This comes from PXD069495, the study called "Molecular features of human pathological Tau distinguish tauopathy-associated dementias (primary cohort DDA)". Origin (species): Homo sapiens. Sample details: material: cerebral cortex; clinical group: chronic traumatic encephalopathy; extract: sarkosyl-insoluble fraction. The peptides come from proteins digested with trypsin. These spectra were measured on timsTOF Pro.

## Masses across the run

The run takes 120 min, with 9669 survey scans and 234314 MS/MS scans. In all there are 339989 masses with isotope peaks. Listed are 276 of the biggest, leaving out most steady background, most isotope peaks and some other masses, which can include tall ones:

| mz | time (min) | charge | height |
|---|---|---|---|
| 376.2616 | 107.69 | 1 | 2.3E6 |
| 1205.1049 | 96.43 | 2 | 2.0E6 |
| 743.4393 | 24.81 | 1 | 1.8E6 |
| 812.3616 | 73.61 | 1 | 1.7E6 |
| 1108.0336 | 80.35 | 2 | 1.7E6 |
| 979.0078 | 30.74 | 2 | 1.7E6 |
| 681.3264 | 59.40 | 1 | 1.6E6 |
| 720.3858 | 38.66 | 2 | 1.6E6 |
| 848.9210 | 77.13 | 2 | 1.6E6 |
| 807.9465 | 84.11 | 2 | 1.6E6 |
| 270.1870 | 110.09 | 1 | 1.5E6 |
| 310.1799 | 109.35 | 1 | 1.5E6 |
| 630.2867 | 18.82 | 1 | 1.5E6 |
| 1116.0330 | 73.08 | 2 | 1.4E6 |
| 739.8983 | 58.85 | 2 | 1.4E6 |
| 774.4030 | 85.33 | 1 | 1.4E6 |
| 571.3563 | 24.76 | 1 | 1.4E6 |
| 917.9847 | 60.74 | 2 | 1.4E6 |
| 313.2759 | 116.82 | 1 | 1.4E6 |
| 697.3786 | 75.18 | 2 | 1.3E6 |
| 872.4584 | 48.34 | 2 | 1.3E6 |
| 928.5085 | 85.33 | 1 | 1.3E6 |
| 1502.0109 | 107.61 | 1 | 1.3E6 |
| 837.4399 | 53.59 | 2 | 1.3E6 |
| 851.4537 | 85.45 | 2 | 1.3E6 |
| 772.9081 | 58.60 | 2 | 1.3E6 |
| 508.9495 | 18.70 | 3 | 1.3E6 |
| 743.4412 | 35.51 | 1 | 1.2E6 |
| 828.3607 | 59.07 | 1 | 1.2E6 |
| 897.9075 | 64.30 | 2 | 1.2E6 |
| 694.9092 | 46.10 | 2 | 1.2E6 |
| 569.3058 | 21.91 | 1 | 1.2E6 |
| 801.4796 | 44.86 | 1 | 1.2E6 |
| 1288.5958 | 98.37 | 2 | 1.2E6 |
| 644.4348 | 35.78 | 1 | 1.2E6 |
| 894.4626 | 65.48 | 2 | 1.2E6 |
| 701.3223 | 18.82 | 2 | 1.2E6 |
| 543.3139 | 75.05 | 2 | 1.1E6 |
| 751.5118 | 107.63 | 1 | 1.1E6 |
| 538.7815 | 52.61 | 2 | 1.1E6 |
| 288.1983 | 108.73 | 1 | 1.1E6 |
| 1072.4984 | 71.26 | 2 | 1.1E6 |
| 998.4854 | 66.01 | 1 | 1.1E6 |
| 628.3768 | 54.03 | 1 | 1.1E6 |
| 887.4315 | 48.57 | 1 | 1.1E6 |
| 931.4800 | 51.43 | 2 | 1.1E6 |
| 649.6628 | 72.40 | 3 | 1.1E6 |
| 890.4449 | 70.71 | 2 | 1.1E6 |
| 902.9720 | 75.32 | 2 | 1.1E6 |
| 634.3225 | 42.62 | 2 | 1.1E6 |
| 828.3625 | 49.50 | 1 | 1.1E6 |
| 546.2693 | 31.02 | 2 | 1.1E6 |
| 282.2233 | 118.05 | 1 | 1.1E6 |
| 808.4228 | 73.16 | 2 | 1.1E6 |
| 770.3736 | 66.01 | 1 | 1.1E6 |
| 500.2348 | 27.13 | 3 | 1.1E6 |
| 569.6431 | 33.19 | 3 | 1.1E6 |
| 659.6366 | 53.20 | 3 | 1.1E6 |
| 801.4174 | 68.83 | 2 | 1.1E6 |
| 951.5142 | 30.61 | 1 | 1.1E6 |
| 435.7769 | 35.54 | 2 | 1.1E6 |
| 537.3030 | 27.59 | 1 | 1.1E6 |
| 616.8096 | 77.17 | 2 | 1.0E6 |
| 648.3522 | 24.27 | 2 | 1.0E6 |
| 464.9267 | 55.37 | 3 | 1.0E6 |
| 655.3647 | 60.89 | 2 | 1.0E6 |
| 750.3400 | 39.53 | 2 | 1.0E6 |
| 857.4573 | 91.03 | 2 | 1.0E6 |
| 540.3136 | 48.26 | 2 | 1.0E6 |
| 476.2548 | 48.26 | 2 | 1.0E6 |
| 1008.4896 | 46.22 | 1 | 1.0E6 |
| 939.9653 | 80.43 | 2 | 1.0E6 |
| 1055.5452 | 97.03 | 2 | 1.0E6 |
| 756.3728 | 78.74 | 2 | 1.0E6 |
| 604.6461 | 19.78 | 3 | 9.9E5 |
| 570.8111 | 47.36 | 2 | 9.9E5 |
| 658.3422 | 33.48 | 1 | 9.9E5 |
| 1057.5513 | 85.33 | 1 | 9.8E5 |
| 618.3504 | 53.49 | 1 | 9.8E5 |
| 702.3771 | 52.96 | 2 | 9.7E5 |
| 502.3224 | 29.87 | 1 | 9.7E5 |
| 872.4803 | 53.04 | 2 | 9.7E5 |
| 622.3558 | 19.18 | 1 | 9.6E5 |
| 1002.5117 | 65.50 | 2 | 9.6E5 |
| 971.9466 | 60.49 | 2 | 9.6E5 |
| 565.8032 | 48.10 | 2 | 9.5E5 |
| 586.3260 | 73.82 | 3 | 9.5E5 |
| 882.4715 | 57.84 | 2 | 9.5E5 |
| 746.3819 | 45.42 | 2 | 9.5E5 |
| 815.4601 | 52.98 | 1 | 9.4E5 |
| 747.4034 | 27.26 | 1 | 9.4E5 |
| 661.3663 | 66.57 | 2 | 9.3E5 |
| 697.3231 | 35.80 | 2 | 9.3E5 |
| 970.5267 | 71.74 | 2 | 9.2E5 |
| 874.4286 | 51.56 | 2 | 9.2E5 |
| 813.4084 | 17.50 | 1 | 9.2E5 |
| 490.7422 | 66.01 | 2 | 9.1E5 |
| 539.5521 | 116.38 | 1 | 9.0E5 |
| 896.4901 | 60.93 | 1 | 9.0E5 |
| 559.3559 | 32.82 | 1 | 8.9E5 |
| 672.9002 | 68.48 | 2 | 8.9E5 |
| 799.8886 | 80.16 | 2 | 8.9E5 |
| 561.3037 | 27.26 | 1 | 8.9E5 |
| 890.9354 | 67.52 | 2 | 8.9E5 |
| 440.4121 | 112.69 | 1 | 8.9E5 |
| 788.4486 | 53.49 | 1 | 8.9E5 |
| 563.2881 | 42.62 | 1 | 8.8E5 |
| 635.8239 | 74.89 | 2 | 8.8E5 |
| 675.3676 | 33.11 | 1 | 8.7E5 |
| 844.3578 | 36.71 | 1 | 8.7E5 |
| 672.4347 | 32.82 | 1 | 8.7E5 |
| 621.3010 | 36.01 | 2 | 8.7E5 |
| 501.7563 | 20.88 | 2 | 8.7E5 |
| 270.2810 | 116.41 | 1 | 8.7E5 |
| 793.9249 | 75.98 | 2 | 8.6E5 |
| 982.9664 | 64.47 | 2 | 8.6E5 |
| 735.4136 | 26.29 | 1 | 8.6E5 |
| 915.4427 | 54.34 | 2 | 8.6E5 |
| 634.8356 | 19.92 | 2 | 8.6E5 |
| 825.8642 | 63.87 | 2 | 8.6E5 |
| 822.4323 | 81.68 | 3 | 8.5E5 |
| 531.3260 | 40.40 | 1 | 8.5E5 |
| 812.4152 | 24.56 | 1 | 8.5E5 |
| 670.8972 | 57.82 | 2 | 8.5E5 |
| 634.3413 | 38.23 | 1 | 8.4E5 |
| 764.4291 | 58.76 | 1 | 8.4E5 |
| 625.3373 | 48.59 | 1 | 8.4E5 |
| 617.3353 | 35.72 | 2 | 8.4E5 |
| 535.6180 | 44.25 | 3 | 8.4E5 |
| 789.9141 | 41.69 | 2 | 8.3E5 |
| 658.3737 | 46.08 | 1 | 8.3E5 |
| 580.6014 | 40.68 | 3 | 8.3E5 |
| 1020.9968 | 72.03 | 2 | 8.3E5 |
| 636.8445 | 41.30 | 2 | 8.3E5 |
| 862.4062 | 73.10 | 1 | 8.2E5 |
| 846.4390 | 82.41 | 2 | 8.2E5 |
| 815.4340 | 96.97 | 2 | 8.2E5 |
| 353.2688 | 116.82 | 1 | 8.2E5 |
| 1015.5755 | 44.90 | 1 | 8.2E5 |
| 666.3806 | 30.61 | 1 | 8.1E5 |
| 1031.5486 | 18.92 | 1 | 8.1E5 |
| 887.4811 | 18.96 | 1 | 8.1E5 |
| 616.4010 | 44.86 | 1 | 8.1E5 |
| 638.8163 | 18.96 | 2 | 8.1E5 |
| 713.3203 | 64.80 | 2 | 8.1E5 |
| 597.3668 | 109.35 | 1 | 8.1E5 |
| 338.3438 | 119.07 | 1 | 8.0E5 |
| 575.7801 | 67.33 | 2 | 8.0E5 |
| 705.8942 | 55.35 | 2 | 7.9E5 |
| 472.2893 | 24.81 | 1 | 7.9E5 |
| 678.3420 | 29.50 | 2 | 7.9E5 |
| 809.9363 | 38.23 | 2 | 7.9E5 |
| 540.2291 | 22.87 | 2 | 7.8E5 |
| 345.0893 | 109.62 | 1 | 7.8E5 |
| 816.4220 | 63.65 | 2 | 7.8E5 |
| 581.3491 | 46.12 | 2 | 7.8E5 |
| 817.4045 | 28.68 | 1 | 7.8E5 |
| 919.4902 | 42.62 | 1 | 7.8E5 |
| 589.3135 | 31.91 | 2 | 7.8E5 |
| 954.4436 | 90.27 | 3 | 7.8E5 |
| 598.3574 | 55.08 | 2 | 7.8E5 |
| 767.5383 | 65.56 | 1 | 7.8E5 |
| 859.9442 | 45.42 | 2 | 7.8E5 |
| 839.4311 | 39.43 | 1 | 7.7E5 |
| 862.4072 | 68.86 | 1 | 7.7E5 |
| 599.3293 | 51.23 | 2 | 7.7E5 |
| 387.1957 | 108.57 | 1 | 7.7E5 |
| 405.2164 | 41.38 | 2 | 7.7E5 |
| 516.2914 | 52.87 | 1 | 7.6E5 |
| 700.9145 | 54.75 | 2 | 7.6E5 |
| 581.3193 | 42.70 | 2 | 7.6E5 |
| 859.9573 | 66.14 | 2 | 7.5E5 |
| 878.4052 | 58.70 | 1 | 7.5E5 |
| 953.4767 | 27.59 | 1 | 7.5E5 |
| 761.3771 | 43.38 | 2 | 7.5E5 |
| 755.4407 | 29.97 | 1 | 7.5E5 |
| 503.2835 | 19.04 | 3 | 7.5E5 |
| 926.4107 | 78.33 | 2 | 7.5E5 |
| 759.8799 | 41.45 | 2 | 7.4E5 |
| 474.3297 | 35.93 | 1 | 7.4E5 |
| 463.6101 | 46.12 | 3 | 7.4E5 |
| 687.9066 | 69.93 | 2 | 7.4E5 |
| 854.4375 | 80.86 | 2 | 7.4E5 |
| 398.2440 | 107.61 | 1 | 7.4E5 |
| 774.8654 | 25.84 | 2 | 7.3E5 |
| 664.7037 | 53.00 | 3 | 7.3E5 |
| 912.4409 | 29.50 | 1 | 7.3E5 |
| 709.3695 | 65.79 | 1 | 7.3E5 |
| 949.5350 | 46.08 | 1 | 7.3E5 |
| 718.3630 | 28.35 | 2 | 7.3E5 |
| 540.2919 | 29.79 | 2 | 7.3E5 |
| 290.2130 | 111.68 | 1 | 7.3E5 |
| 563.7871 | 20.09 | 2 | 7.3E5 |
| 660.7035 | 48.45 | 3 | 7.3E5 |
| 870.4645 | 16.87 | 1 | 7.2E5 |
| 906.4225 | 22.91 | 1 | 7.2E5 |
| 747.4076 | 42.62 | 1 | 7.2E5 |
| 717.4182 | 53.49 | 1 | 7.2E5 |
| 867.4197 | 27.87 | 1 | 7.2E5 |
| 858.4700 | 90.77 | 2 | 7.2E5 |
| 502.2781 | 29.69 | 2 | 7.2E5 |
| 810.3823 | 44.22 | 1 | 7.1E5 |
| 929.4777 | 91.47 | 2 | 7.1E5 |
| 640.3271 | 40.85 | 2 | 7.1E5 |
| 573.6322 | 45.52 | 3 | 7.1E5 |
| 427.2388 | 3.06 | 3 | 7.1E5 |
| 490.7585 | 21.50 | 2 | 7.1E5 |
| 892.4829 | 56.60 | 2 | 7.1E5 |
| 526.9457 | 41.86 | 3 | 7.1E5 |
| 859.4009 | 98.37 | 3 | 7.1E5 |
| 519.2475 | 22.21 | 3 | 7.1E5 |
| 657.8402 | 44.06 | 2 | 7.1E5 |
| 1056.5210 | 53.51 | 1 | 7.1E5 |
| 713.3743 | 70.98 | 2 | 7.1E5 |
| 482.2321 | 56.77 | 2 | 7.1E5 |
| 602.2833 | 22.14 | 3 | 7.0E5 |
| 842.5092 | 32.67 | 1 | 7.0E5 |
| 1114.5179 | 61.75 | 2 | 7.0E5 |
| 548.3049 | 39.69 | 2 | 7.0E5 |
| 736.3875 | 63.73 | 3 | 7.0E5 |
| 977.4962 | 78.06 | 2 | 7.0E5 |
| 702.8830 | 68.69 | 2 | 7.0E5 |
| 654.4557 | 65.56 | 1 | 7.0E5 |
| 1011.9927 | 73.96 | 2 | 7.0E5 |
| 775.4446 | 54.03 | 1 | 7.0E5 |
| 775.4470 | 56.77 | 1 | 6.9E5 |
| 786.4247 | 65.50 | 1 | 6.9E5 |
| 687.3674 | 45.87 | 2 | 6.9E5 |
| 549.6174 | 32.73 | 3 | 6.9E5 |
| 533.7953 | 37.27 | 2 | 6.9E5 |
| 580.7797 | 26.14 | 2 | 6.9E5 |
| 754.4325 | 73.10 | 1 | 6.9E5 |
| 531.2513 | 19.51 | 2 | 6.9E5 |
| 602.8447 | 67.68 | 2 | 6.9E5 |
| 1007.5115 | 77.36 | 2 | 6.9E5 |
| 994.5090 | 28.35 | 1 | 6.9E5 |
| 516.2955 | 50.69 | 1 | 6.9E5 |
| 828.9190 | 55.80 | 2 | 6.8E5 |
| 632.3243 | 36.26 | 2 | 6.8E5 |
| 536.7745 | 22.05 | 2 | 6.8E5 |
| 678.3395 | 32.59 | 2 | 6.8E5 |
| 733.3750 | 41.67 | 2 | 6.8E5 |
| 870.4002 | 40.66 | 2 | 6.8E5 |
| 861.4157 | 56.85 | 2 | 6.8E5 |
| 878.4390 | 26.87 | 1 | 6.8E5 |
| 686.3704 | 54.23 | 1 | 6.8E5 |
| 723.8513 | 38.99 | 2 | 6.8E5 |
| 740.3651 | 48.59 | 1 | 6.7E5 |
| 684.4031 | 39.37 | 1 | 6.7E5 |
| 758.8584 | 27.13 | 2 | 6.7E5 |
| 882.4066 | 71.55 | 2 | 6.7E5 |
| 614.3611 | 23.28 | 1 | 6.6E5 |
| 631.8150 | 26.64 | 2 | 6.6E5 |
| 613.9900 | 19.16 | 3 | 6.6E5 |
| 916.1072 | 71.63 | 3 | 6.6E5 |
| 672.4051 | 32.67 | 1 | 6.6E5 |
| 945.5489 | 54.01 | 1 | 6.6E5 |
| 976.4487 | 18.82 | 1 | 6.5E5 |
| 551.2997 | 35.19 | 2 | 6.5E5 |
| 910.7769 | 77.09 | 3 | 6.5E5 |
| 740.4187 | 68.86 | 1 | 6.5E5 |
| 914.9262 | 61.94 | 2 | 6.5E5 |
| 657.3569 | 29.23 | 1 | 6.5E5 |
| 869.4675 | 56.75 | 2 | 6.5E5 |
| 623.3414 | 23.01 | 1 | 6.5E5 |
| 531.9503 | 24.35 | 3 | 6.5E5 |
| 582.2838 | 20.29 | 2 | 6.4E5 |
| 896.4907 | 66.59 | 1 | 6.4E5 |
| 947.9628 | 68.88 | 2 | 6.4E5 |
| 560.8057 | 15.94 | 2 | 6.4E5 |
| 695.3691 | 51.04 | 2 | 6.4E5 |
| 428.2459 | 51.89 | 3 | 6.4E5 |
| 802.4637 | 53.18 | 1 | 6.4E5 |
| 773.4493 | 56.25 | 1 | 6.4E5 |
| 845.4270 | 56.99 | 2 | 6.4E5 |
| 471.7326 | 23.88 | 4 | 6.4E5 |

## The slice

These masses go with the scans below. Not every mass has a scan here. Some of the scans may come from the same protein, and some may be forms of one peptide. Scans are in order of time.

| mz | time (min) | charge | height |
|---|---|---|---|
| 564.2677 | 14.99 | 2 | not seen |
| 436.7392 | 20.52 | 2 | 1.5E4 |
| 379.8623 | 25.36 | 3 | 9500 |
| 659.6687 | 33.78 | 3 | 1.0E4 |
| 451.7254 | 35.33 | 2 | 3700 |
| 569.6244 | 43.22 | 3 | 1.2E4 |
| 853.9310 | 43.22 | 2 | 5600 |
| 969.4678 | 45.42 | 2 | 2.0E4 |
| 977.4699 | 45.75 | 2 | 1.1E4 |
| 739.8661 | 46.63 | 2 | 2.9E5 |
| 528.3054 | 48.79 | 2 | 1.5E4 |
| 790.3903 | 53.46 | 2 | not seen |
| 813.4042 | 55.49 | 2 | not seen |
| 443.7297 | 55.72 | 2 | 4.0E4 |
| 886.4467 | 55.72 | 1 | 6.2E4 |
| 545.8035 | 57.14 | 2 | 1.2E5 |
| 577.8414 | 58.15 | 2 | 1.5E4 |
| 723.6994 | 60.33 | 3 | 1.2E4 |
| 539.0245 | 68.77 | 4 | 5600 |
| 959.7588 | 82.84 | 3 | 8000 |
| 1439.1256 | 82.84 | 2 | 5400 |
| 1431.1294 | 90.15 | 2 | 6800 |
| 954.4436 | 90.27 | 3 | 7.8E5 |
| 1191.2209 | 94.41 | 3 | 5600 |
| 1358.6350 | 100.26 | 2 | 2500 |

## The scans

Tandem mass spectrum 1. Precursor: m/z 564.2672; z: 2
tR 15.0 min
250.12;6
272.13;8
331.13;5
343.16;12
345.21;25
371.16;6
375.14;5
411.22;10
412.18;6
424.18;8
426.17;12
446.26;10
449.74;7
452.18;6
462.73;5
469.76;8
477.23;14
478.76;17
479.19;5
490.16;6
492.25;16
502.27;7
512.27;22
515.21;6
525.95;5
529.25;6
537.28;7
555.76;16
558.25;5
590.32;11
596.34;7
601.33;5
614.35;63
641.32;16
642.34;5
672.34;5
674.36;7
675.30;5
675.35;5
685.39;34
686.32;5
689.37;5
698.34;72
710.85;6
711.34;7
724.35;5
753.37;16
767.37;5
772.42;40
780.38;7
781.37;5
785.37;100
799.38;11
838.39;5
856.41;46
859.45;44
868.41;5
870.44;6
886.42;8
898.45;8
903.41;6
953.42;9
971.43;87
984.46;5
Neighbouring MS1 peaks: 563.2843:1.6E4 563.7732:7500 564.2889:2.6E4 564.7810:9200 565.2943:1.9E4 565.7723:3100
Annotated peaks:
ion	m/z
y3 +TYK	411.22
y4 +T	512.27
y5 +E	641.32
y6 +G	698.34
y7 +S	785.37
y8 +A	856.41
y9 +D	971.43
b3 +GVD	272.13
b4 +A	343.16
y7-18	767.37
y8-18	838.39
y9-18	953.42
b5-18	412.18
prec-17^2	555.76
int(DASG)	331.13
Leading candidate: GVDASGETTYK - very strong, 99%

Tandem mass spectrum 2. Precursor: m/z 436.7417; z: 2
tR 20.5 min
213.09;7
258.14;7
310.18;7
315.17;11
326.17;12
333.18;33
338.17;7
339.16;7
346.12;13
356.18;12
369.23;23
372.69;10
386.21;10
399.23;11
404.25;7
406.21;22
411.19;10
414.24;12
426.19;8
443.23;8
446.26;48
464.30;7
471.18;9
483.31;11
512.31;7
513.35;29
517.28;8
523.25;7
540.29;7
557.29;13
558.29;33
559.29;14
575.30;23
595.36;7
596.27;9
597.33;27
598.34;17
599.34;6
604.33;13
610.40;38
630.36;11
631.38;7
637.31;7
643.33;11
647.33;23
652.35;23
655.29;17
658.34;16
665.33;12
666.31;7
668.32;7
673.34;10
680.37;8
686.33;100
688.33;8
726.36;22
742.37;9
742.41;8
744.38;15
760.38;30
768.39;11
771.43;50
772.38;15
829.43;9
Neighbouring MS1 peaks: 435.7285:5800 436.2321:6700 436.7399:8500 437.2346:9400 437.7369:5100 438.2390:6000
Annotated peaks:
ion	m/z
y3 +GEK	333.18
y4 +L	446.26
y5 +E	575.30
y6 +T(-h2o)	658.34
y7 +I	771.43
y7^2	386.21
b6	597.33
b7 +E	726.36
y2-18	258.14
y3-18	315.17
y5-18	557.29
Leading candidate: TIT(-h2o)ELGEK - moderate, 75%; else TITE(-h2o)LGEK - very weak, 10%

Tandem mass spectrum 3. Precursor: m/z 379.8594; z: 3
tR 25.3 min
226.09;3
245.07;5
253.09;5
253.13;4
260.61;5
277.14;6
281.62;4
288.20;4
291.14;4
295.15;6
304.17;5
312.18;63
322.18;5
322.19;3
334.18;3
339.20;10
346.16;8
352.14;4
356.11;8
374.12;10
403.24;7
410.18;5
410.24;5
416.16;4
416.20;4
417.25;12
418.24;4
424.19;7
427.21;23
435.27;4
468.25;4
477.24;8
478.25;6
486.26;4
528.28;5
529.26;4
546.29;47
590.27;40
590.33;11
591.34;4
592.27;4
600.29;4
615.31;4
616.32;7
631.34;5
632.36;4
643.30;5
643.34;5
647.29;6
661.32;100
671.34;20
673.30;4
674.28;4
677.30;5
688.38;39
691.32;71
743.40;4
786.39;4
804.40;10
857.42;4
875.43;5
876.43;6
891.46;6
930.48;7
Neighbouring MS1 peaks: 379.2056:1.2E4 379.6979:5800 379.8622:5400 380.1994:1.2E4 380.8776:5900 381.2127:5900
Annotated peaks:
ion	m/z
y2 +HR	312.18
y3 +D	427.21
y4 +Y	590.27
y5 +T	691.32
y5^2	346.16
y6 +L	804.40
y7 +A	875.43
b3 +YVA	334.18
y2-17	295.15
y3-17	410.18
y5-18	673.30
y6-18	786.39
y7-18	857.42
int(YDH)	416.16
Leading candidate: YVALTYDHR - very strong, 99%

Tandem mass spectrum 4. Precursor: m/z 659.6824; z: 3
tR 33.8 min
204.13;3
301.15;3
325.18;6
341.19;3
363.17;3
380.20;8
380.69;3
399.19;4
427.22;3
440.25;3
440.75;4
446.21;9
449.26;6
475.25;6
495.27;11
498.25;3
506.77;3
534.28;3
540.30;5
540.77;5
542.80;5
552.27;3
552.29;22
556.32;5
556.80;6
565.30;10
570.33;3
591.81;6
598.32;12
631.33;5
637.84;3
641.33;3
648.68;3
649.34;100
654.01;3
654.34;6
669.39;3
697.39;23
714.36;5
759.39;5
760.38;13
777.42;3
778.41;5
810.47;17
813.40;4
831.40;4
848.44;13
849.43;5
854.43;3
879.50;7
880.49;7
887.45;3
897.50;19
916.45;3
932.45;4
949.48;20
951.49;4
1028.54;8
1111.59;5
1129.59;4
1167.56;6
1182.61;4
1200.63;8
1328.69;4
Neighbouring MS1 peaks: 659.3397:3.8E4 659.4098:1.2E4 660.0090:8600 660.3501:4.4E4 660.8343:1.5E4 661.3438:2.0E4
Annotated peaks:
ion	m/z
y2 +GK	204.13
y3 +H	341.19
y5 +PG	495.27
y6 +G	552.29
y7 +P	649.34
y7^2	325.18
y9 +AQ	848.44
y10 +T	949.48
y10^2	475.25
y11^2 +M	540.77
y12 +S	1167.56
b6	598.32
b7 +V	697.39
b8 +L	810.47
b9 +S	897.50
b9^2	449.26
b10 +M	1028.54
b11 +T	1129.59
b11^2	565.30
b12 +A	1200.63
b13 +Q	1328.69
b18^2	887.45
y8-17	760.38
y8-17^2	380.69
y9-17	831.40
y10-17	932.45
y19-17^2	916.45
b9-18	879.50
b9-18^2	440.25
b9-17^2	440.75
b11-18	1111.59
b12-18	1182.61
b12-18^2	591.81
a6	570.33
a7	669.39
prec-17^3	654.01
int(TAQ)	301.15
int(APTE)	399.19
int(PTEV)	427.22
int(PGPGH)	446.21
int(PTEVL)	540.30
prec-17^3 isotope	654.34
b9-18 isotope	880.49
Leading candidate: KAAPTEVLSMTAQPGPGHGK - very strong, 99%

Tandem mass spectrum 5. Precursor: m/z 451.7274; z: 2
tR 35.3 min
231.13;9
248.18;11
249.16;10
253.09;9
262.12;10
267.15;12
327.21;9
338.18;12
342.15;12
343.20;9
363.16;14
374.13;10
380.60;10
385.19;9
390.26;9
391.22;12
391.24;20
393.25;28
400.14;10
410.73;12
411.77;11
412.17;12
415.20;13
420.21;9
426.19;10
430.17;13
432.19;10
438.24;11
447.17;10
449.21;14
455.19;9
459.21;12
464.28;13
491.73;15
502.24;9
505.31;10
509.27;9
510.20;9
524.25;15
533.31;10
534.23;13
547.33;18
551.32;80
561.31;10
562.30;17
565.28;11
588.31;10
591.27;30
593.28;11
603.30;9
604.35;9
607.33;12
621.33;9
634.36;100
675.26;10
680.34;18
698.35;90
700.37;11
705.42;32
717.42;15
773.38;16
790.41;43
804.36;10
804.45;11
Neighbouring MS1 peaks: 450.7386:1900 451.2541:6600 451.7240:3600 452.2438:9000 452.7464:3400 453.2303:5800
Annotated peaks:
ion	m/z
y3 +FVK	393.25
y4 +A	464.28
y5 +S	551.32
y6 +M(ox)	698.35
b5	510.20
y5-18	533.31
y5-18^2	267.15
y6-64	634.36
y6-18	680.34
Leading candidate: GFM(ox)SAFVK - very strong, 98%

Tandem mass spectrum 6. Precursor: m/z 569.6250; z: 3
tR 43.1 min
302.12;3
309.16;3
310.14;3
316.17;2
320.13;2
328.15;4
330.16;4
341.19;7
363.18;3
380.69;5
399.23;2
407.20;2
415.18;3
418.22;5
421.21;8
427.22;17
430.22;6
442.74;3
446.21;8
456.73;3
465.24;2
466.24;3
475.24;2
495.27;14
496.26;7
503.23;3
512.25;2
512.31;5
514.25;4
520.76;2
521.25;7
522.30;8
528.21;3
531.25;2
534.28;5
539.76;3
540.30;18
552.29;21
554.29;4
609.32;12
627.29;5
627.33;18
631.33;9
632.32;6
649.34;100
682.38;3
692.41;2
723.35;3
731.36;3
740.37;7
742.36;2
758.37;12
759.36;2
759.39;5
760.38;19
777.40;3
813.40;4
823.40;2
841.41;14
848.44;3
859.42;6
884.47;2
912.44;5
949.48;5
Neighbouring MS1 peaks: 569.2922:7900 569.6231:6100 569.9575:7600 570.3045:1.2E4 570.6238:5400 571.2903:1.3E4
Relative to scan 4, the neutral mass is about 270.17 Da lighter. Recurring here: that scan's y3, y5, y6, y7, y9, y10 and y10^2. Moved by the same mass: scan 4's b6 to 328.15 (b3 here), b7 to 427.22 (b4 here), b8 to 540.30 (b5 here), b9 to 627.33 (b6 here), b10 to 758.37 (b7 here).
Annotated peaks:
ion	m/z
y3 +HGK	341.19
y5 +PG	495.27
y6 +G	552.29
y7 +P	649.34
y8 +Q	777.40
y9 +A	848.44
y10 +T	949.48
y10^2	475.24
b3 +PTE	328.15
b4 +V	427.22
b5 +L	540.30
b6 +S	627.33
b7 +M	758.37
b8 +T	859.42
y7-17	632.32
y8-17	760.38
y8-17^2	380.69
y10-18^2	466.24
b3-18	310.14
b5-18	522.30
b6-18	609.32
b7-18	740.37
b8-18	841.41
b9-18	912.44
a4	399.23
a5	512.31
int(TEV)	330.16
int(PGPGH)	446.21
Leading candidate: PTEVLSMTAQPGPGHGK - very strong, 99%

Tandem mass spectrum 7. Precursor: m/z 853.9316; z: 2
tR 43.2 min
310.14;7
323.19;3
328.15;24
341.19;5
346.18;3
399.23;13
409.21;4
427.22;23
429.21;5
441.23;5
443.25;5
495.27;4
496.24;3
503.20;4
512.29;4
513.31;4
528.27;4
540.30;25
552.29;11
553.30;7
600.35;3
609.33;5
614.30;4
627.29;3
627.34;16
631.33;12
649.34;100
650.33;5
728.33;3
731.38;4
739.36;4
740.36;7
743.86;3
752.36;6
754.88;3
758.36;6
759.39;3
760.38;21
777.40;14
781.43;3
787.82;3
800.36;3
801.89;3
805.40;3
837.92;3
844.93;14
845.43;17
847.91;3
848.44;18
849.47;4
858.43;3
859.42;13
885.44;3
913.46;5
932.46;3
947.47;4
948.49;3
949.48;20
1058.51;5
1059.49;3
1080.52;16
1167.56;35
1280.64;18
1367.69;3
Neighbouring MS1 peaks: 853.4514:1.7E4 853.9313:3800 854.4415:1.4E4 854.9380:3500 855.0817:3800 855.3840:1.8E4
The same neutral mass as scan 6, at another charge and at about the same time. The peaks in common include that scan's b8, y3, y5, y6, y7, y8, y9 and y10.
Annotated peaks:
ion	m/z
y3 +HGK	341.19
y5 +PG	495.27
y6 +G	552.29
y7 +P	649.34
y8 +Q	777.40
y9 +A	848.44
y10 +T	949.48
y11 +M	1080.52
y12 +S	1167.56
y13 +L	1280.64
y15^2 +EV	754.88
y16^2 +T	805.40
b3 +PTE	328.15
b4 +V	427.22
b5 +L	540.30
b6 +S	627.34
b7 +M	758.36
b8 +T	859.42
b10 +AQ	1058.51
b15^2	752.36
y8-17	760.38
y10-17	932.46
b3-18	310.14
b4-18	409.21
b6-18	609.33
b7-18	740.36
b15-17^2	743.86
prec-18^2	844.93
prec-17^2	845.43
Leading candidate: PTEVLSMTAQPGPGHGK - very strong, 99%

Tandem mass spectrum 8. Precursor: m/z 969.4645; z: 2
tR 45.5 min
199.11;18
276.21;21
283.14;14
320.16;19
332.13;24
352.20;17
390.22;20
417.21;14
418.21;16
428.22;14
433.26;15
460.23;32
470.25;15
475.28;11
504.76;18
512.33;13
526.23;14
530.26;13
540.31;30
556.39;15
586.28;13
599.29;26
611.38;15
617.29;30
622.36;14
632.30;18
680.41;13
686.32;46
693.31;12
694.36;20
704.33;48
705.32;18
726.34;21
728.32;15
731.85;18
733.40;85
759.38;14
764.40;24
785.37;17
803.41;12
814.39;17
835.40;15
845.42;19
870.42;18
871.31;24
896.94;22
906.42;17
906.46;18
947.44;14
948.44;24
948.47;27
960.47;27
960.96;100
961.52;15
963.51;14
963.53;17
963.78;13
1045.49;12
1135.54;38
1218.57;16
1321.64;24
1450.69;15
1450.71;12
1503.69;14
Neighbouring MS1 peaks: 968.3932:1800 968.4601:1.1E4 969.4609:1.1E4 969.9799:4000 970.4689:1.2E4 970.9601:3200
Annotated peaks:
ion	m/z
y5	733.40
y9	1135.54
y11 +SV	1321.64
y12 +E	1450.69
y15^2 +AFA	870.42
b2 +TP	199.11
b4 +AF	417.21
b6 +AE	617.29
b7 +S	704.33
b8 +V	803.41
y3-18	460.23
y13-18	1503.69
b5-18	470.25
b6-18	599.29
b7-18	686.32
b8-18	785.37
prec-18^2	960.47
prec-17^2	960.96
Leading candidate: TPAFAESVTEGDVRW(ox)EK - very weak, 30%

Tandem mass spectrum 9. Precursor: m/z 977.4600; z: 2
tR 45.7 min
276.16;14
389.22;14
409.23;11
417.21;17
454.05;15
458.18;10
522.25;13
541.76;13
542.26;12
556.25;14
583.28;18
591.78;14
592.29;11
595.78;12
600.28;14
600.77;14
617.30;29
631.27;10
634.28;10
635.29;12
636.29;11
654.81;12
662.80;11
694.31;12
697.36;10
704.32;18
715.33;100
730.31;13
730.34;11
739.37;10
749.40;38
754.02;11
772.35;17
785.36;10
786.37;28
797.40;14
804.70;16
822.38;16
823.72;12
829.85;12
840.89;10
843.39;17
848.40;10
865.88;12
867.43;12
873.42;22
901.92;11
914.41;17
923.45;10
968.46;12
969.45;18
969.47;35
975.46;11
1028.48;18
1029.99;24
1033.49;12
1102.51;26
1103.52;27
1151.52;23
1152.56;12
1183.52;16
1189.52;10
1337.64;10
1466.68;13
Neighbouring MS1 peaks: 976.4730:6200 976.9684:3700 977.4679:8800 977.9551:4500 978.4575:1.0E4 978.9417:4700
Annotated peaks:
ion	m/z
y2 +EK	276.16
y5 +VRW(diox)	749.40
y9	1151.52
y11 +SV	1337.64
y12 +E	1466.68
b4	417.21
b6 +AE	617.30
b7 +S	704.32
b10 +VTE	1033.49
a4	389.22
prec-18^2	968.46
Leading candidate: TPAFAESVTEGDVRW(diox)EK - moderate, 70%

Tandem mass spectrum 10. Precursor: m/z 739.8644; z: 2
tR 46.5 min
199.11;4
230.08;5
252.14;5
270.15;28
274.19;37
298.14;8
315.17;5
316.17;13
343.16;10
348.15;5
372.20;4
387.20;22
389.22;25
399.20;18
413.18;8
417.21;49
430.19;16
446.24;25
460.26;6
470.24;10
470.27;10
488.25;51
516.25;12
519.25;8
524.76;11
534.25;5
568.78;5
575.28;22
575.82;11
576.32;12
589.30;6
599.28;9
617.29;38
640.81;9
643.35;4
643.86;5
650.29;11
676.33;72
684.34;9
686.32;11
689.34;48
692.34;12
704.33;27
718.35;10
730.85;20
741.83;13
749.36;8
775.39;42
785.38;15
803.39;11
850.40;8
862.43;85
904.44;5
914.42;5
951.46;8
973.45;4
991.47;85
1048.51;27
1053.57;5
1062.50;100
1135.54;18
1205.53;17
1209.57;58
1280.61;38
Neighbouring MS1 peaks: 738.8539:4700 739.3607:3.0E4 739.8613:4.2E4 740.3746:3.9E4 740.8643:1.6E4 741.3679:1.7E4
Annotated peaks:
ion	m/z
y2 +VR	274.19
y3 +D	389.22
y4 +G	446.24
y5 +E	575.28
y6 +T	676.33
y7 +V	775.39
y8 +S	862.43
y9 +E	991.47
y10 +A	1062.50
y11 +F	1209.57
y12 +A	1280.61
y12^2	640.81
y13^2 +P	689.34
b2 +TP	199.11
b3 +A	270.15
b4 +F	417.21
b5 +A	488.25
b6 +E	617.29
b7 +S	704.33
b8 +V	803.39
b9 +T	904.44
b12 +EGD	1205.53
y9-18	973.45
b3-18	252.14
b4-18	399.20
b5-18	470.24
b6-18	599.28
b7-18	686.32
b8-18	785.38
a5	460.26
a6	589.30
prec-18^2	730.85
int(PAF)	316.17
int(FAE)	348.15
int(PAFA)	387.20
int(PAFAE)	516.25
Leading candidate: TPAFAESVTEGDVR - very strong, 99%
Probably co-isolated: NDLSPTTVMSEGAR (2+), giving b2 230.08, b3 343.16, b4 430.19, y5 519.25, y6 650.29, y7 749.36, y9 951.46, y10 1048.51, y11 1135.54

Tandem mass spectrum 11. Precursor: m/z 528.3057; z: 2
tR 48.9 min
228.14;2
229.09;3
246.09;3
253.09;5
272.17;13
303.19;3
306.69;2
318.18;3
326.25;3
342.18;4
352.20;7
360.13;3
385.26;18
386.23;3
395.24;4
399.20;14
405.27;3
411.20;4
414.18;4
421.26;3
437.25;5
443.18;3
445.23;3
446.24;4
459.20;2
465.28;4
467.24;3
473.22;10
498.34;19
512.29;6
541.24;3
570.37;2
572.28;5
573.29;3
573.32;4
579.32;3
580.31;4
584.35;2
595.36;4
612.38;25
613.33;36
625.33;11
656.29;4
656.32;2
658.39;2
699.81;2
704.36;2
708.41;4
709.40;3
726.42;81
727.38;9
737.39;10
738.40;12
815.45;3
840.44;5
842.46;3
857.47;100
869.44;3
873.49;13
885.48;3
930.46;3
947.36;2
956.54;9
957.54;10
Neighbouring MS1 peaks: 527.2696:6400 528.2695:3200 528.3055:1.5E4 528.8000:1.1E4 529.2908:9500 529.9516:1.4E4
Annotated peaks:
ion	m/z
y2 +PR	272.17
y3 +L	385.26
y4 +I	498.34
y5 +N	612.38
y5^2	306.69
y6 +N	726.42
y7 +M	857.47
y8 +V	956.54
y5-17	595.36
y6-17	709.40
y7-17	840.44
b5-17	541.24
int(NI)	228.14
int(NN)	229.09
int(MN)	246.09
int(NNI)	342.18
int(MNN)	360.13
int(VMNN)	459.20
int(MNNI)	473.22
y8 isotope	957.54
Leading candidate: VVMNNILPR - moderate, 80%; else VVMNNLLPR - very weak, 20%

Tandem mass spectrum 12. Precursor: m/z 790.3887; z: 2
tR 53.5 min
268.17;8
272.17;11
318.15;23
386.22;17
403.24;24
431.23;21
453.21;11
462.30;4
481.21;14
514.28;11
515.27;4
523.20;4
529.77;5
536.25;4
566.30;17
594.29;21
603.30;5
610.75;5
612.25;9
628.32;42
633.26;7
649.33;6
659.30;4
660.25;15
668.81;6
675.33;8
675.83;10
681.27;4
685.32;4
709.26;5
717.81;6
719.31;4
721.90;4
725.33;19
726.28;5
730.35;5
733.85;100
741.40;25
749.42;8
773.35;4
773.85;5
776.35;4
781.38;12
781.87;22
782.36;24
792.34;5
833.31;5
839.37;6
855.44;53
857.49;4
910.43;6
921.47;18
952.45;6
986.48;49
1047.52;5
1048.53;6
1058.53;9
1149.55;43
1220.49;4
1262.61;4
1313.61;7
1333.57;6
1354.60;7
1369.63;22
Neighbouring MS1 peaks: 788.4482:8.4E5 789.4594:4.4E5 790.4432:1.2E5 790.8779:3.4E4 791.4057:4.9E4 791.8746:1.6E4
Annotated peaks:
ion	m/z
y2 +PR	272.17
y3 +N	386.22
y4 +Q	514.28
y5 +N	628.32
y6 +L	741.40
y7 +N	855.44
y8 +M	986.48
y9 +Y	1149.55
y11 +GY	1369.63
y11^2	685.32
y12^2 +P	733.85
b3 +LPG	268.17
b4 +Y	431.23
b5 +Y	594.29
b6 +M	725.33
b7 +N	839.37
b8 +L	952.45
a4	403.24
a5	566.30
prec-18^2	781.38
prec-17^2	781.87
int(PGY)	318.15
int(PGYY)	481.21
int(PGYYM)	612.25
Leading candidate: LPGYYMNLNQNPR - very strong, 99%

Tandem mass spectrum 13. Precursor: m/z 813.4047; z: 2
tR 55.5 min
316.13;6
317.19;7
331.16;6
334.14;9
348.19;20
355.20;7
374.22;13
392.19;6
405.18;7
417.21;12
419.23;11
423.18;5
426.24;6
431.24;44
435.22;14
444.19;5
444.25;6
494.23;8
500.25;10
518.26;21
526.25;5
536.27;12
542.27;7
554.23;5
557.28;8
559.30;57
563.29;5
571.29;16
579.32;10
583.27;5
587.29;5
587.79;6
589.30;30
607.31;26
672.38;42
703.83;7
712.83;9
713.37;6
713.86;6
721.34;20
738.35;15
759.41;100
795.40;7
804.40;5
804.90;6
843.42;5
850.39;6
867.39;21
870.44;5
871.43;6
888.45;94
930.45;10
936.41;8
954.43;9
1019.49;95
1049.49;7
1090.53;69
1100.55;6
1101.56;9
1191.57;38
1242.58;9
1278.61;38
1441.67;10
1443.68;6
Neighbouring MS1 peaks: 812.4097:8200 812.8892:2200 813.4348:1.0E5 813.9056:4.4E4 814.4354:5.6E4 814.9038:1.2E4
Annotated peaks:
ion	m/z
y3 +AAR	317.19
y4 +G	374.22
y5 +G	431.24
y6 +Q	559.30
y7 +I	672.38
y8 +S	759.41
y9 +E	888.45
y10 +M	1019.49
y11 +A	1090.53
y12 +T	1191.57
y13 +S	1278.61
y14 +Y	1441.67
y14^2	721.34
b3 +ALY	348.19
b4 +S	435.22
b5 +T	536.27
b6 +A	607.31
b7 +M	738.35
b8 +E	867.39
b9 +S	954.43
y6-17	542.27
y9-18	870.44
y9-17	871.43
y12-18^2	587.29
y14-17^2	712.83
b4-18	417.21
b5-18	518.26
b6-18	589.30
b9-18	936.41
b10-18	1049.49
a6	579.32
prec-18^2	804.40
prec-17^2	804.90
int(YSTA)	423.18
y12-18^2 isotope	587.79
Leading candidate: ALYSTAMESIQGGAAR - very strong, 99%

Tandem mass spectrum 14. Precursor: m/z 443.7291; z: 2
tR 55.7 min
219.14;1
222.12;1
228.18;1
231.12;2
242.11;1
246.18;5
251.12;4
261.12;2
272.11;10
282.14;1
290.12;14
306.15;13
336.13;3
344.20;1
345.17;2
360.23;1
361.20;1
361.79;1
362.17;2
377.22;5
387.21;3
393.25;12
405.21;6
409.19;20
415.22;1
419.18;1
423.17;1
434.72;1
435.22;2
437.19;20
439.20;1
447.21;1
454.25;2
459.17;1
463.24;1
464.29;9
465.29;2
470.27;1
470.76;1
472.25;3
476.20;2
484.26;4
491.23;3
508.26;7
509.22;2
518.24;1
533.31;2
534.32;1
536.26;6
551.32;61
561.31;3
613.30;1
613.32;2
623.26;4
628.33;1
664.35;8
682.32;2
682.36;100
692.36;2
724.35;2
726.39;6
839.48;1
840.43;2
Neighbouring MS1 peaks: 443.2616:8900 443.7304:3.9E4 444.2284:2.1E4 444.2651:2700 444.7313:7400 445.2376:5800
Relative to scan 5, the neutral mass is about 16.00 Da lighter. The peaks in common include scan 5's y3, y4 and y5. Shifted by that mass: that scan's y6 to 682.36.
Annotated peaks:
ion	m/z
y2 +VK	246.18
y3 +F	393.25
y4 +A	464.29
y5 +S	551.32
y6 +M	682.36
y7^2 +F	415.22
b3 +GFM	336.13
b4 +S	423.17
y5-18	533.31
y6-18	664.35
b5-18	476.20
b6-18	623.26
prec-18^2	434.72
int(MSA-18)	272.11
int(MSA)	290.12
int(SAF)	306.15
int(SAFV)	405.21
int(FMSA)	437.19
Leading candidate: GFMSAFVK - very strong, 99%

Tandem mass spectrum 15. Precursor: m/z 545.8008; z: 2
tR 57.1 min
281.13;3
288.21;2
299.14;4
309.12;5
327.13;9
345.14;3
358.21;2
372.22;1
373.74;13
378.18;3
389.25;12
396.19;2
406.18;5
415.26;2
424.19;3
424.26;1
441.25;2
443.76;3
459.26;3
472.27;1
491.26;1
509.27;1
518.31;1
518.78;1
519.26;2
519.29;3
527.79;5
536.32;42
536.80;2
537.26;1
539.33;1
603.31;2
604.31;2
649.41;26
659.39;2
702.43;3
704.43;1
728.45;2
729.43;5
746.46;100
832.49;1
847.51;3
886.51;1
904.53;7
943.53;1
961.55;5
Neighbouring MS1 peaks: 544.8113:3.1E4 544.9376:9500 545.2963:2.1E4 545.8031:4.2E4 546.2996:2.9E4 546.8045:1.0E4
Annotated peaks:
ion	m/z
y2 +LR	288.21
y3 +T	389.25
y4 +F	536.32
y5 +L	649.41
y6 +P	746.46
y6^2	373.74
y7 +T	847.51
y7^2	424.26
y8 +G	904.53
y9 +G	961.55
b4	345.14
y3-17	372.22
y4-18	518.31
y4-17	519.29
y6-18	728.45
y6-17	729.43
y7-18^2	415.26
y8-18	886.51
y8-18^2	443.76
y9-18	943.53
y9-18^2	472.27
b4-18	327.13
b5-18	424.19
b6-18	537.26
prec-18^2	536.80
int(PLF)	358.21
int(TPLF)	459.26
Leading candidate: EGGTPLFTLR - very strong, 99%

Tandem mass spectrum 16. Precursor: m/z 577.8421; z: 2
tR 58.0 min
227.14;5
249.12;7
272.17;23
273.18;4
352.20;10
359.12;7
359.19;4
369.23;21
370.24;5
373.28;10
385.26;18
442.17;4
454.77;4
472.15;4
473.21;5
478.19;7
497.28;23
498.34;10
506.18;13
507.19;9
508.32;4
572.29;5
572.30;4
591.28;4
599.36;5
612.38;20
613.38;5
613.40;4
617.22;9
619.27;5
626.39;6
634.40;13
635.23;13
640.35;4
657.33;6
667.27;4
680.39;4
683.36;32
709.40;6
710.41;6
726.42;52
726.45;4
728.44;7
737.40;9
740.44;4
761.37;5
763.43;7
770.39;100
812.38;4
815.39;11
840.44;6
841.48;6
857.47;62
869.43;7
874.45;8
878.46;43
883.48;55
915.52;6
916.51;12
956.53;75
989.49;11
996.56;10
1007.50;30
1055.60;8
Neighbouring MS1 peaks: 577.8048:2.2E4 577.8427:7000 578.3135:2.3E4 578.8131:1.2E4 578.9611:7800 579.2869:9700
Annotated peaks:
ion	m/z
y2 +PR	272.17
y3 +L	385.26
y4 +I	498.34
y5 +N	612.38
y6 +N	726.42
y7 +M	857.47
y8 +V	956.53
y9 +V	1055.60
b6	657.33
y6-17	709.40
y7-17	840.44
Leading candidate: VVVMNNILPR - very strong, 99%
Probably co-isolated: FEDENFILK (2+), giving y5 634.40, b5 635.23, y6 763.43, y7 878.46, y8 1007.50

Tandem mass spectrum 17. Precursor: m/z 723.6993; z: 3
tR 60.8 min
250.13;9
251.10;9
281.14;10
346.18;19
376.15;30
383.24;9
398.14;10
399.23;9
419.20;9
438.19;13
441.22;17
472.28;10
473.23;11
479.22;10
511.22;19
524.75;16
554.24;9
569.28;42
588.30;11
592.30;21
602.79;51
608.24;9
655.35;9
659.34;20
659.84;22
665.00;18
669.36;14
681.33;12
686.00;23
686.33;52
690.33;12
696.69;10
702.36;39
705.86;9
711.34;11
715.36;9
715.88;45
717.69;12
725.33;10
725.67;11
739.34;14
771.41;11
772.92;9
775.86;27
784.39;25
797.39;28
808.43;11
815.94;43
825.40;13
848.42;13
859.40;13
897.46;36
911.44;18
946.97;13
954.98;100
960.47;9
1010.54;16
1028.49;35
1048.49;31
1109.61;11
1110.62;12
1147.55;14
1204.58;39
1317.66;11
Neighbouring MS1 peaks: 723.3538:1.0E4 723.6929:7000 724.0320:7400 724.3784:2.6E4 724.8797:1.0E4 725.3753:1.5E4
Annotated peaks:
ion	m/z
y3 +HER	441.22
y4 +Q	569.28
y6 +ID	797.39
y7 +N	911.44
y8 +H	1048.49
y8^2	524.75
y9 +V	1147.55
y10 +G	1204.58
y10^2	602.79
y11 +L	1317.66
y11^2	659.34
y12^2 +L	715.88
y14^2 +SL	815.94
y15^2 +Y	897.46
y16^2 +D	954.98
y17^2 +M(ox)	1028.49
y17^3	686.00
b3 +IM(ox)D	376.15
b6 +YSL	739.34
b5-18	608.24
a6	711.34
prec-64^3	702.36
prec-18^3	717.69
y11^2 isotope	659.84
y17^3 isotope	686.33
Leading candidate: IM(ox)DYSLLLGVHNIDQHER - very strong, 99%

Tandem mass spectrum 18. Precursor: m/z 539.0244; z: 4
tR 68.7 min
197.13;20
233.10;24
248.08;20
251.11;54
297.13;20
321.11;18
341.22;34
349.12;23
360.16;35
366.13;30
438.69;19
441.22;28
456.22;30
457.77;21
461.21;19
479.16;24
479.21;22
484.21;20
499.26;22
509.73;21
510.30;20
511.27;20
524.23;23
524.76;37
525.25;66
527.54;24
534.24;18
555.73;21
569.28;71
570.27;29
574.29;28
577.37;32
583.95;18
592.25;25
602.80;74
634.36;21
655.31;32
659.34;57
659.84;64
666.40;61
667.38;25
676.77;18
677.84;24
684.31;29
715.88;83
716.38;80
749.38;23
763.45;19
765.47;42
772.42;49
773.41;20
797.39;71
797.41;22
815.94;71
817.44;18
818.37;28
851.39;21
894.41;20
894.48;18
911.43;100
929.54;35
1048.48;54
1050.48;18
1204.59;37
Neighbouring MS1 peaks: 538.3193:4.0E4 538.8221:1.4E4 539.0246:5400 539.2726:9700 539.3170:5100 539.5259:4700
Relative to scan 17, this peptide measures about 16.01 Da lighter. The peaks in common include that scan's y6, y7, y8, y10, y10^2, y11^2, y12^2 and y14^2.
Annotated peaks:
ion	m/z
y3 +HER	441.22
y4 +Q	569.28
y5 +D	684.31
y6 +I	797.39
y7 +N	911.43
y7^2	456.22
y8 +H	1048.48
y9^2 +V	574.29
y10 +G	1204.59
y10^2	602.80
y11^2 +L	659.34
y12^2 +L	715.88
y13^2 +L	772.42
y14^2 +S	815.94
b3 +IMD	360.16
y7-17	894.41
b5-18	592.25
int(DYSL)	479.21
y11^2 isotope	659.84
Leading candidate: IMDYSLLLGVHNIDQHER - very strong, 99%

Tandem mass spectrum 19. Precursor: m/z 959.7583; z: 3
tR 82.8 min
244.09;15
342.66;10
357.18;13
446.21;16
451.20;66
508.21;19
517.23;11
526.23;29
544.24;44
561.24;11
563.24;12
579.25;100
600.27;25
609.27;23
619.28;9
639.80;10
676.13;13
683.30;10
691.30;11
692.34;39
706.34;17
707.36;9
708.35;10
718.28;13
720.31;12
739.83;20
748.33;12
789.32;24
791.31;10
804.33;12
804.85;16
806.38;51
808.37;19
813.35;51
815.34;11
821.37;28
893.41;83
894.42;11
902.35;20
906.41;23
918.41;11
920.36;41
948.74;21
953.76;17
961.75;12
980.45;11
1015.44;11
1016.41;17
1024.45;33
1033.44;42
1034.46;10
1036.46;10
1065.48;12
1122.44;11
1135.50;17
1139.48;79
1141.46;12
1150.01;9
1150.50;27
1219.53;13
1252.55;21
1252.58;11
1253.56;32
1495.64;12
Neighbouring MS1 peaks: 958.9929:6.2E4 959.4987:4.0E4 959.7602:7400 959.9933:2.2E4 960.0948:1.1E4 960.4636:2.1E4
Annotated peaks:
ion	m/z
y3 +EM(ox)R	451.20
y4 +Q	579.25
y5 +I	692.34
y6 +N	806.38
y7 +S	893.41
y8 +M	1024.45
y9 +D	1139.48
y10 +I	1252.55
y12 +NE	1495.64
y12^2	748.33
b5	544.24
b6 +C(pam)	718.28
b7 +A	789.32
b8 +M	920.36
b9 +L	1033.44
y4-18	561.24
y9-17	1122.44
y13-17^2	813.35
y17-17^2	1036.46
b5-18	526.23
b8-18	902.35
b9-18	1015.44
b9-17	1016.41
int(NE)	244.09
int(NEI)	357.18
int(MSNI)	446.21
Leading candidate: EAQNTC(pam)AMLTTFNEIDMSNIQEM(ox)R - very strong, 99%

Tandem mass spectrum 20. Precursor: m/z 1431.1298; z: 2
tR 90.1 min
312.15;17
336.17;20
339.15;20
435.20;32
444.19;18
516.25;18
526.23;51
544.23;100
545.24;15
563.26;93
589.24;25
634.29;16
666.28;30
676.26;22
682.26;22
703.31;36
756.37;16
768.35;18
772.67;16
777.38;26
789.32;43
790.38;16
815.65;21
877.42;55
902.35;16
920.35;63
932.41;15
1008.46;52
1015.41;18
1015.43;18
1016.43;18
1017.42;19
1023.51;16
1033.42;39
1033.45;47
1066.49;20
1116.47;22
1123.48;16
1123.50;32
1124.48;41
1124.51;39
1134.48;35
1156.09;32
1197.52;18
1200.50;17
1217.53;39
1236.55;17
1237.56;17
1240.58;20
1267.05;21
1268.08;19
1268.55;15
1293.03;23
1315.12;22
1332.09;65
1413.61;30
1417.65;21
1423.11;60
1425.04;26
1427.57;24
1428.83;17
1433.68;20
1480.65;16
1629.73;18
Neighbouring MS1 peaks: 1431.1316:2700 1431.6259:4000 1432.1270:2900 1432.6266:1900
Against scan 19, this peptide measures about 16.01 Da lighter. Shared peaks include scan 19's b5, b7, b8 and b9. Shifted by that mass: scan 19's y6 to 790.38, y8 to 1008.46, y9 to 1123.50, y10 to 1236.55.
Annotated peaks:
ion	m/z
y3 +EMR	435.20
y4 +Q	563.26
y6 +NI	790.38
y7 +S	877.42
y8 +M	1008.46
y9 +D	1123.50
y10 +I	1236.55
y21^2	1267.05
b5	544.23
b7 +C(pam)A	789.32
b8 +M	920.35
b9 +L	1033.45
b10 +T	1134.48
y4-18	545.24
b5-18	526.23
b8-18	902.35
b9-18	1015.43
b9-17	1016.43
b10-18	1116.47
b11-18	1217.53
y10 isotope	1237.56
Leading candidate: EAQNTC(pam)AMLTTFNEIDMSNIQEMR - very strong, 99%

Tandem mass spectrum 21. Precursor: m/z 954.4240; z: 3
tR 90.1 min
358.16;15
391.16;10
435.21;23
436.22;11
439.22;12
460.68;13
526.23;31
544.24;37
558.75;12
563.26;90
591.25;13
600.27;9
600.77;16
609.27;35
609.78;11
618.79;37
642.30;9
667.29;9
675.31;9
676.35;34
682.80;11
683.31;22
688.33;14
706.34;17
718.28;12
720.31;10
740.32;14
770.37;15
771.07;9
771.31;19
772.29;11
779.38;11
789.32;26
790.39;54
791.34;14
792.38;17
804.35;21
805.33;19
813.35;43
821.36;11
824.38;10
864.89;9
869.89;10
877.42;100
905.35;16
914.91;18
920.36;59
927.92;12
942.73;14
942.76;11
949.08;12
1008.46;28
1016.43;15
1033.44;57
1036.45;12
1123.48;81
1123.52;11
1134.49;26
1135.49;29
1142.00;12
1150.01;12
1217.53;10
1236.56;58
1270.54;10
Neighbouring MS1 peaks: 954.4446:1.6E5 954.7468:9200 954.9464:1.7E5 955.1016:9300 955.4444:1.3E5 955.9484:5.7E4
The same neutral mass as scan 20, in a different charge state and at about the same time. The peaks in common include scan 20's b10, y3, y4, y6, y7, y8, y9 and y10.
Annotated peaks:
ion	m/z
y3 +EMR	435.21
y4 +Q	563.26
y5 +I	676.35
y6 +N	790.39
y7 +S	877.42
y7^2	439.22
y8 +M	1008.46
y9 +D	1123.48
y10 +I	1236.56
y10^2	618.79
y11^2 +E	683.31
y12^2 +N	740.32
y15^2 +TTF	914.91
b5	544.24
b6 +C(pam)	718.28
b7 +A	789.32
b8 +M	920.36
b9 +L	1033.44
b10 +T	1134.49
y10-18^2	609.78
b5-18	526.23
b7-18	771.31
b7-17	772.29
b9-17	1016.43
b11-18	1217.53
int(EID)	358.16
int(FNE)	391.16
b10 isotope	1135.49
Leading candidate: EAQNTC(pam)AMLTTFNEIDMSNIQEMR - very strong, 99%

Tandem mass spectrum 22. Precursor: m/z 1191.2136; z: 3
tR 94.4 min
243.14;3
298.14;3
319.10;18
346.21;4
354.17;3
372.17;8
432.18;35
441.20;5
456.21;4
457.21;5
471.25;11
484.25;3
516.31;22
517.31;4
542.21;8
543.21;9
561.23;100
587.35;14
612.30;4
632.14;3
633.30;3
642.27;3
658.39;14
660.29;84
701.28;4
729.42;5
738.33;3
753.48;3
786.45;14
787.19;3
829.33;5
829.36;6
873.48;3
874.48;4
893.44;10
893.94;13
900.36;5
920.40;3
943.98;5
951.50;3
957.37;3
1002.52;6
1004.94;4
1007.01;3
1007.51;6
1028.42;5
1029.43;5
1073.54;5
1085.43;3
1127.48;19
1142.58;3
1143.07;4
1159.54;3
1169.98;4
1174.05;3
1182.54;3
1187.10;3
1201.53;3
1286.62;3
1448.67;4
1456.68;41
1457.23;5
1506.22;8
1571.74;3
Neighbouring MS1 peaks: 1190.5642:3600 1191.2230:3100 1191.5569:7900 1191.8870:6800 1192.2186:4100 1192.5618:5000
Annotated peaks:
ion	m/z
y3 +AQK	346.21
y5 +GL	516.31
y6 +A	587.35
y7 +A	658.39
y8 +A	729.42
y9 +G	786.45
y10 +S	873.48
y11 +E	1002.52
y12 +A	1073.54
y19^2	893.44
y22^2 +GAV	1007.01
y25^2 +AEA	1142.58
y31^2	1456.68
y32^2 +V	1506.22
b2 +(ac)-M(ox)E	319.10
b3 +L	432.18
b4 +E	561.23
b5 +V	660.29
b4-18	543.21
b5-18	642.27
int(ELE-18)	354.17
int(ELE)	372.17
int(EVPD)	441.20
int(PSEAA)	456.21
int(PDEAE)	542.21
y19^2 isotope	893.94
y22^2 isotope	1007.51
Leading candidate: (ac)-M(ox)ELEVPDEAESAEAGAVPSEAAWAAESGAAAGLAQK - strong, 90%

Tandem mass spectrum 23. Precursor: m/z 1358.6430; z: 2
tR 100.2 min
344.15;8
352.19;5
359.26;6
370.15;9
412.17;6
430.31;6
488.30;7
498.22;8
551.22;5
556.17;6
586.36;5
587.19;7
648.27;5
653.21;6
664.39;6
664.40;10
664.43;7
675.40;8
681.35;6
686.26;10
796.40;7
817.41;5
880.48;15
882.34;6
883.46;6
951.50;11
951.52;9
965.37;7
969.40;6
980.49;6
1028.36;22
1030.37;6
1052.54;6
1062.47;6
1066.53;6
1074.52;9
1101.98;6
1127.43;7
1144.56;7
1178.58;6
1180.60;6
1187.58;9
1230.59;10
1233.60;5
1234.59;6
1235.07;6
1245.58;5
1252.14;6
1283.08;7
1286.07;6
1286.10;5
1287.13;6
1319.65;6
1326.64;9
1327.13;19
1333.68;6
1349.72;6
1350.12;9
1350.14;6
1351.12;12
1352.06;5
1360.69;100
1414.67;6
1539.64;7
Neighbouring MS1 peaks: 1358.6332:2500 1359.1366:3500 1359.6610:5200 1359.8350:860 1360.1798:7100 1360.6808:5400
Annotated peaks:
ion	m/z
y3 +LVK	359.26
y4 +A	430.31
y6 +FS	664.40
y8 +DT	880.48
y9 +A	951.52
y10 +D	1066.53
b3 +DLD	344.15
b8	1028.36
prec-64^2	1326.64
prec-17^2	1350.12
prec-64^2 isotope	1327.13
Leading candidate: DLDFM(ox)QDM(ox)PEGLLLDADTFSALVK - strong, 90%

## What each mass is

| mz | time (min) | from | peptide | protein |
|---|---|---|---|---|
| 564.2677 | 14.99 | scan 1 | GVDASGETTYK | PIP5K1C |
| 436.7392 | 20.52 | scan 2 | TIT(-h2o)ELGEK (site uncertain) | DLST |
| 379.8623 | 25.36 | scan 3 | YVALTYDHR | DLST |
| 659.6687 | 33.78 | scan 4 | KAAPTEVLSMTAQPGPGHGK | PIP5K1C |
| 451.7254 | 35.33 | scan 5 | GFM(ox)SAFVK | DLST |
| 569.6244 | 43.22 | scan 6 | PTEVLSMTAQPGPGHGK | PIP5K1C |
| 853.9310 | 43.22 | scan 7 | PTEVLSMTAQPGPGHGK | PIP5K1C |
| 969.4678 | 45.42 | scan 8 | TPAFAESVTEGDVRW(ox)EK (only a guess) | DLST, if the peptide is right |
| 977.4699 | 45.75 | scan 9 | TPAFAESVTEGDVRW(diox)EK (uncertain) | DLST, if the peptide is right |
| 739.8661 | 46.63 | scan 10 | TPAFAESVTEGDVR | DLST |
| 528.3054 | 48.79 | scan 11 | VVMNNILPR (I or L uncertain) | PIP5K1C (or a close relative) |
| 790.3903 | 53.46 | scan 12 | LPGYYMNLNQNPR | PIP5K1C (or a close relative) |
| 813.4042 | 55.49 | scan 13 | ALYSTAMESIQGGAAR | PIP5K1C |
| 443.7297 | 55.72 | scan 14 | GFMSAFVK | DLST |
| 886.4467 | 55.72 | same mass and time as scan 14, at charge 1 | GFMSAFVK | DLST |
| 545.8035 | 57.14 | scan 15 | EGGTPLFTLR | DLST |
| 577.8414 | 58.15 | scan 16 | VVVMNNILPR | PIP5K1C |
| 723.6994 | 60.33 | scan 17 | IM(ox)DYSLLLGVHNIDQHER | PIP5K1C |
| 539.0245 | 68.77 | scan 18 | IMDYSLLLGVHNIDQHER | PIP5K1C |
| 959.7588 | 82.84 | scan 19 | EAQNTC(pam)AMLTTFNEIDMSNIQEM(ox)R | DLST |
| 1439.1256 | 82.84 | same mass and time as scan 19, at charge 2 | EAQNTC(pam)AMLTTFNEIDMSNIQEM(ox)R | DLST |
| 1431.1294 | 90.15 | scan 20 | EAQNTC(pam)AMLTTFNEIDMSNIQEMR | DLST |
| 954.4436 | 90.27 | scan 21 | EAQNTC(pam)AMLTTFNEIDMSNIQEMR | DLST |
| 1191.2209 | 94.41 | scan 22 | (ac)-M(ox)ELEVPDEAESAEAGAVPSEAAWAAESGAAAGLAQK | PIP5K1C |
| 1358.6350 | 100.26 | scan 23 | DLDFM(ox)QDM(ox)PEGLLLDADTFSALVK | PIP5K1C |

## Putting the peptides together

- Scans 1, 4, 6, 7, 11, 12, 13, 16, 17, 18, 22 and 23: 10 peptides of Phosphatidylinositol 4-phosphate 5-kinase type-1 gamma (PIP5K1C, O60331). These scans cover residues 1-56, 62-72, 202-214, 235-244, 277-300, 314-331 and 352-367 of its 668 residues. 2 of the peptides could also come from a close relative.
- Scans 2, 3, 5, 10, 14, 15, 19, 20 and 21: 6 peptides of Dihydrolipoyllysine-residue succinyltransferase component of 2-oxoglutarate dehydrogenase complex, mitochondrial (DLST, P36957). These scans cover residues 75-88, 135-144, 240-263, 279-286, 346-353 and 417-425 of its 453 residues. Scans 8 and 9 may belong here too.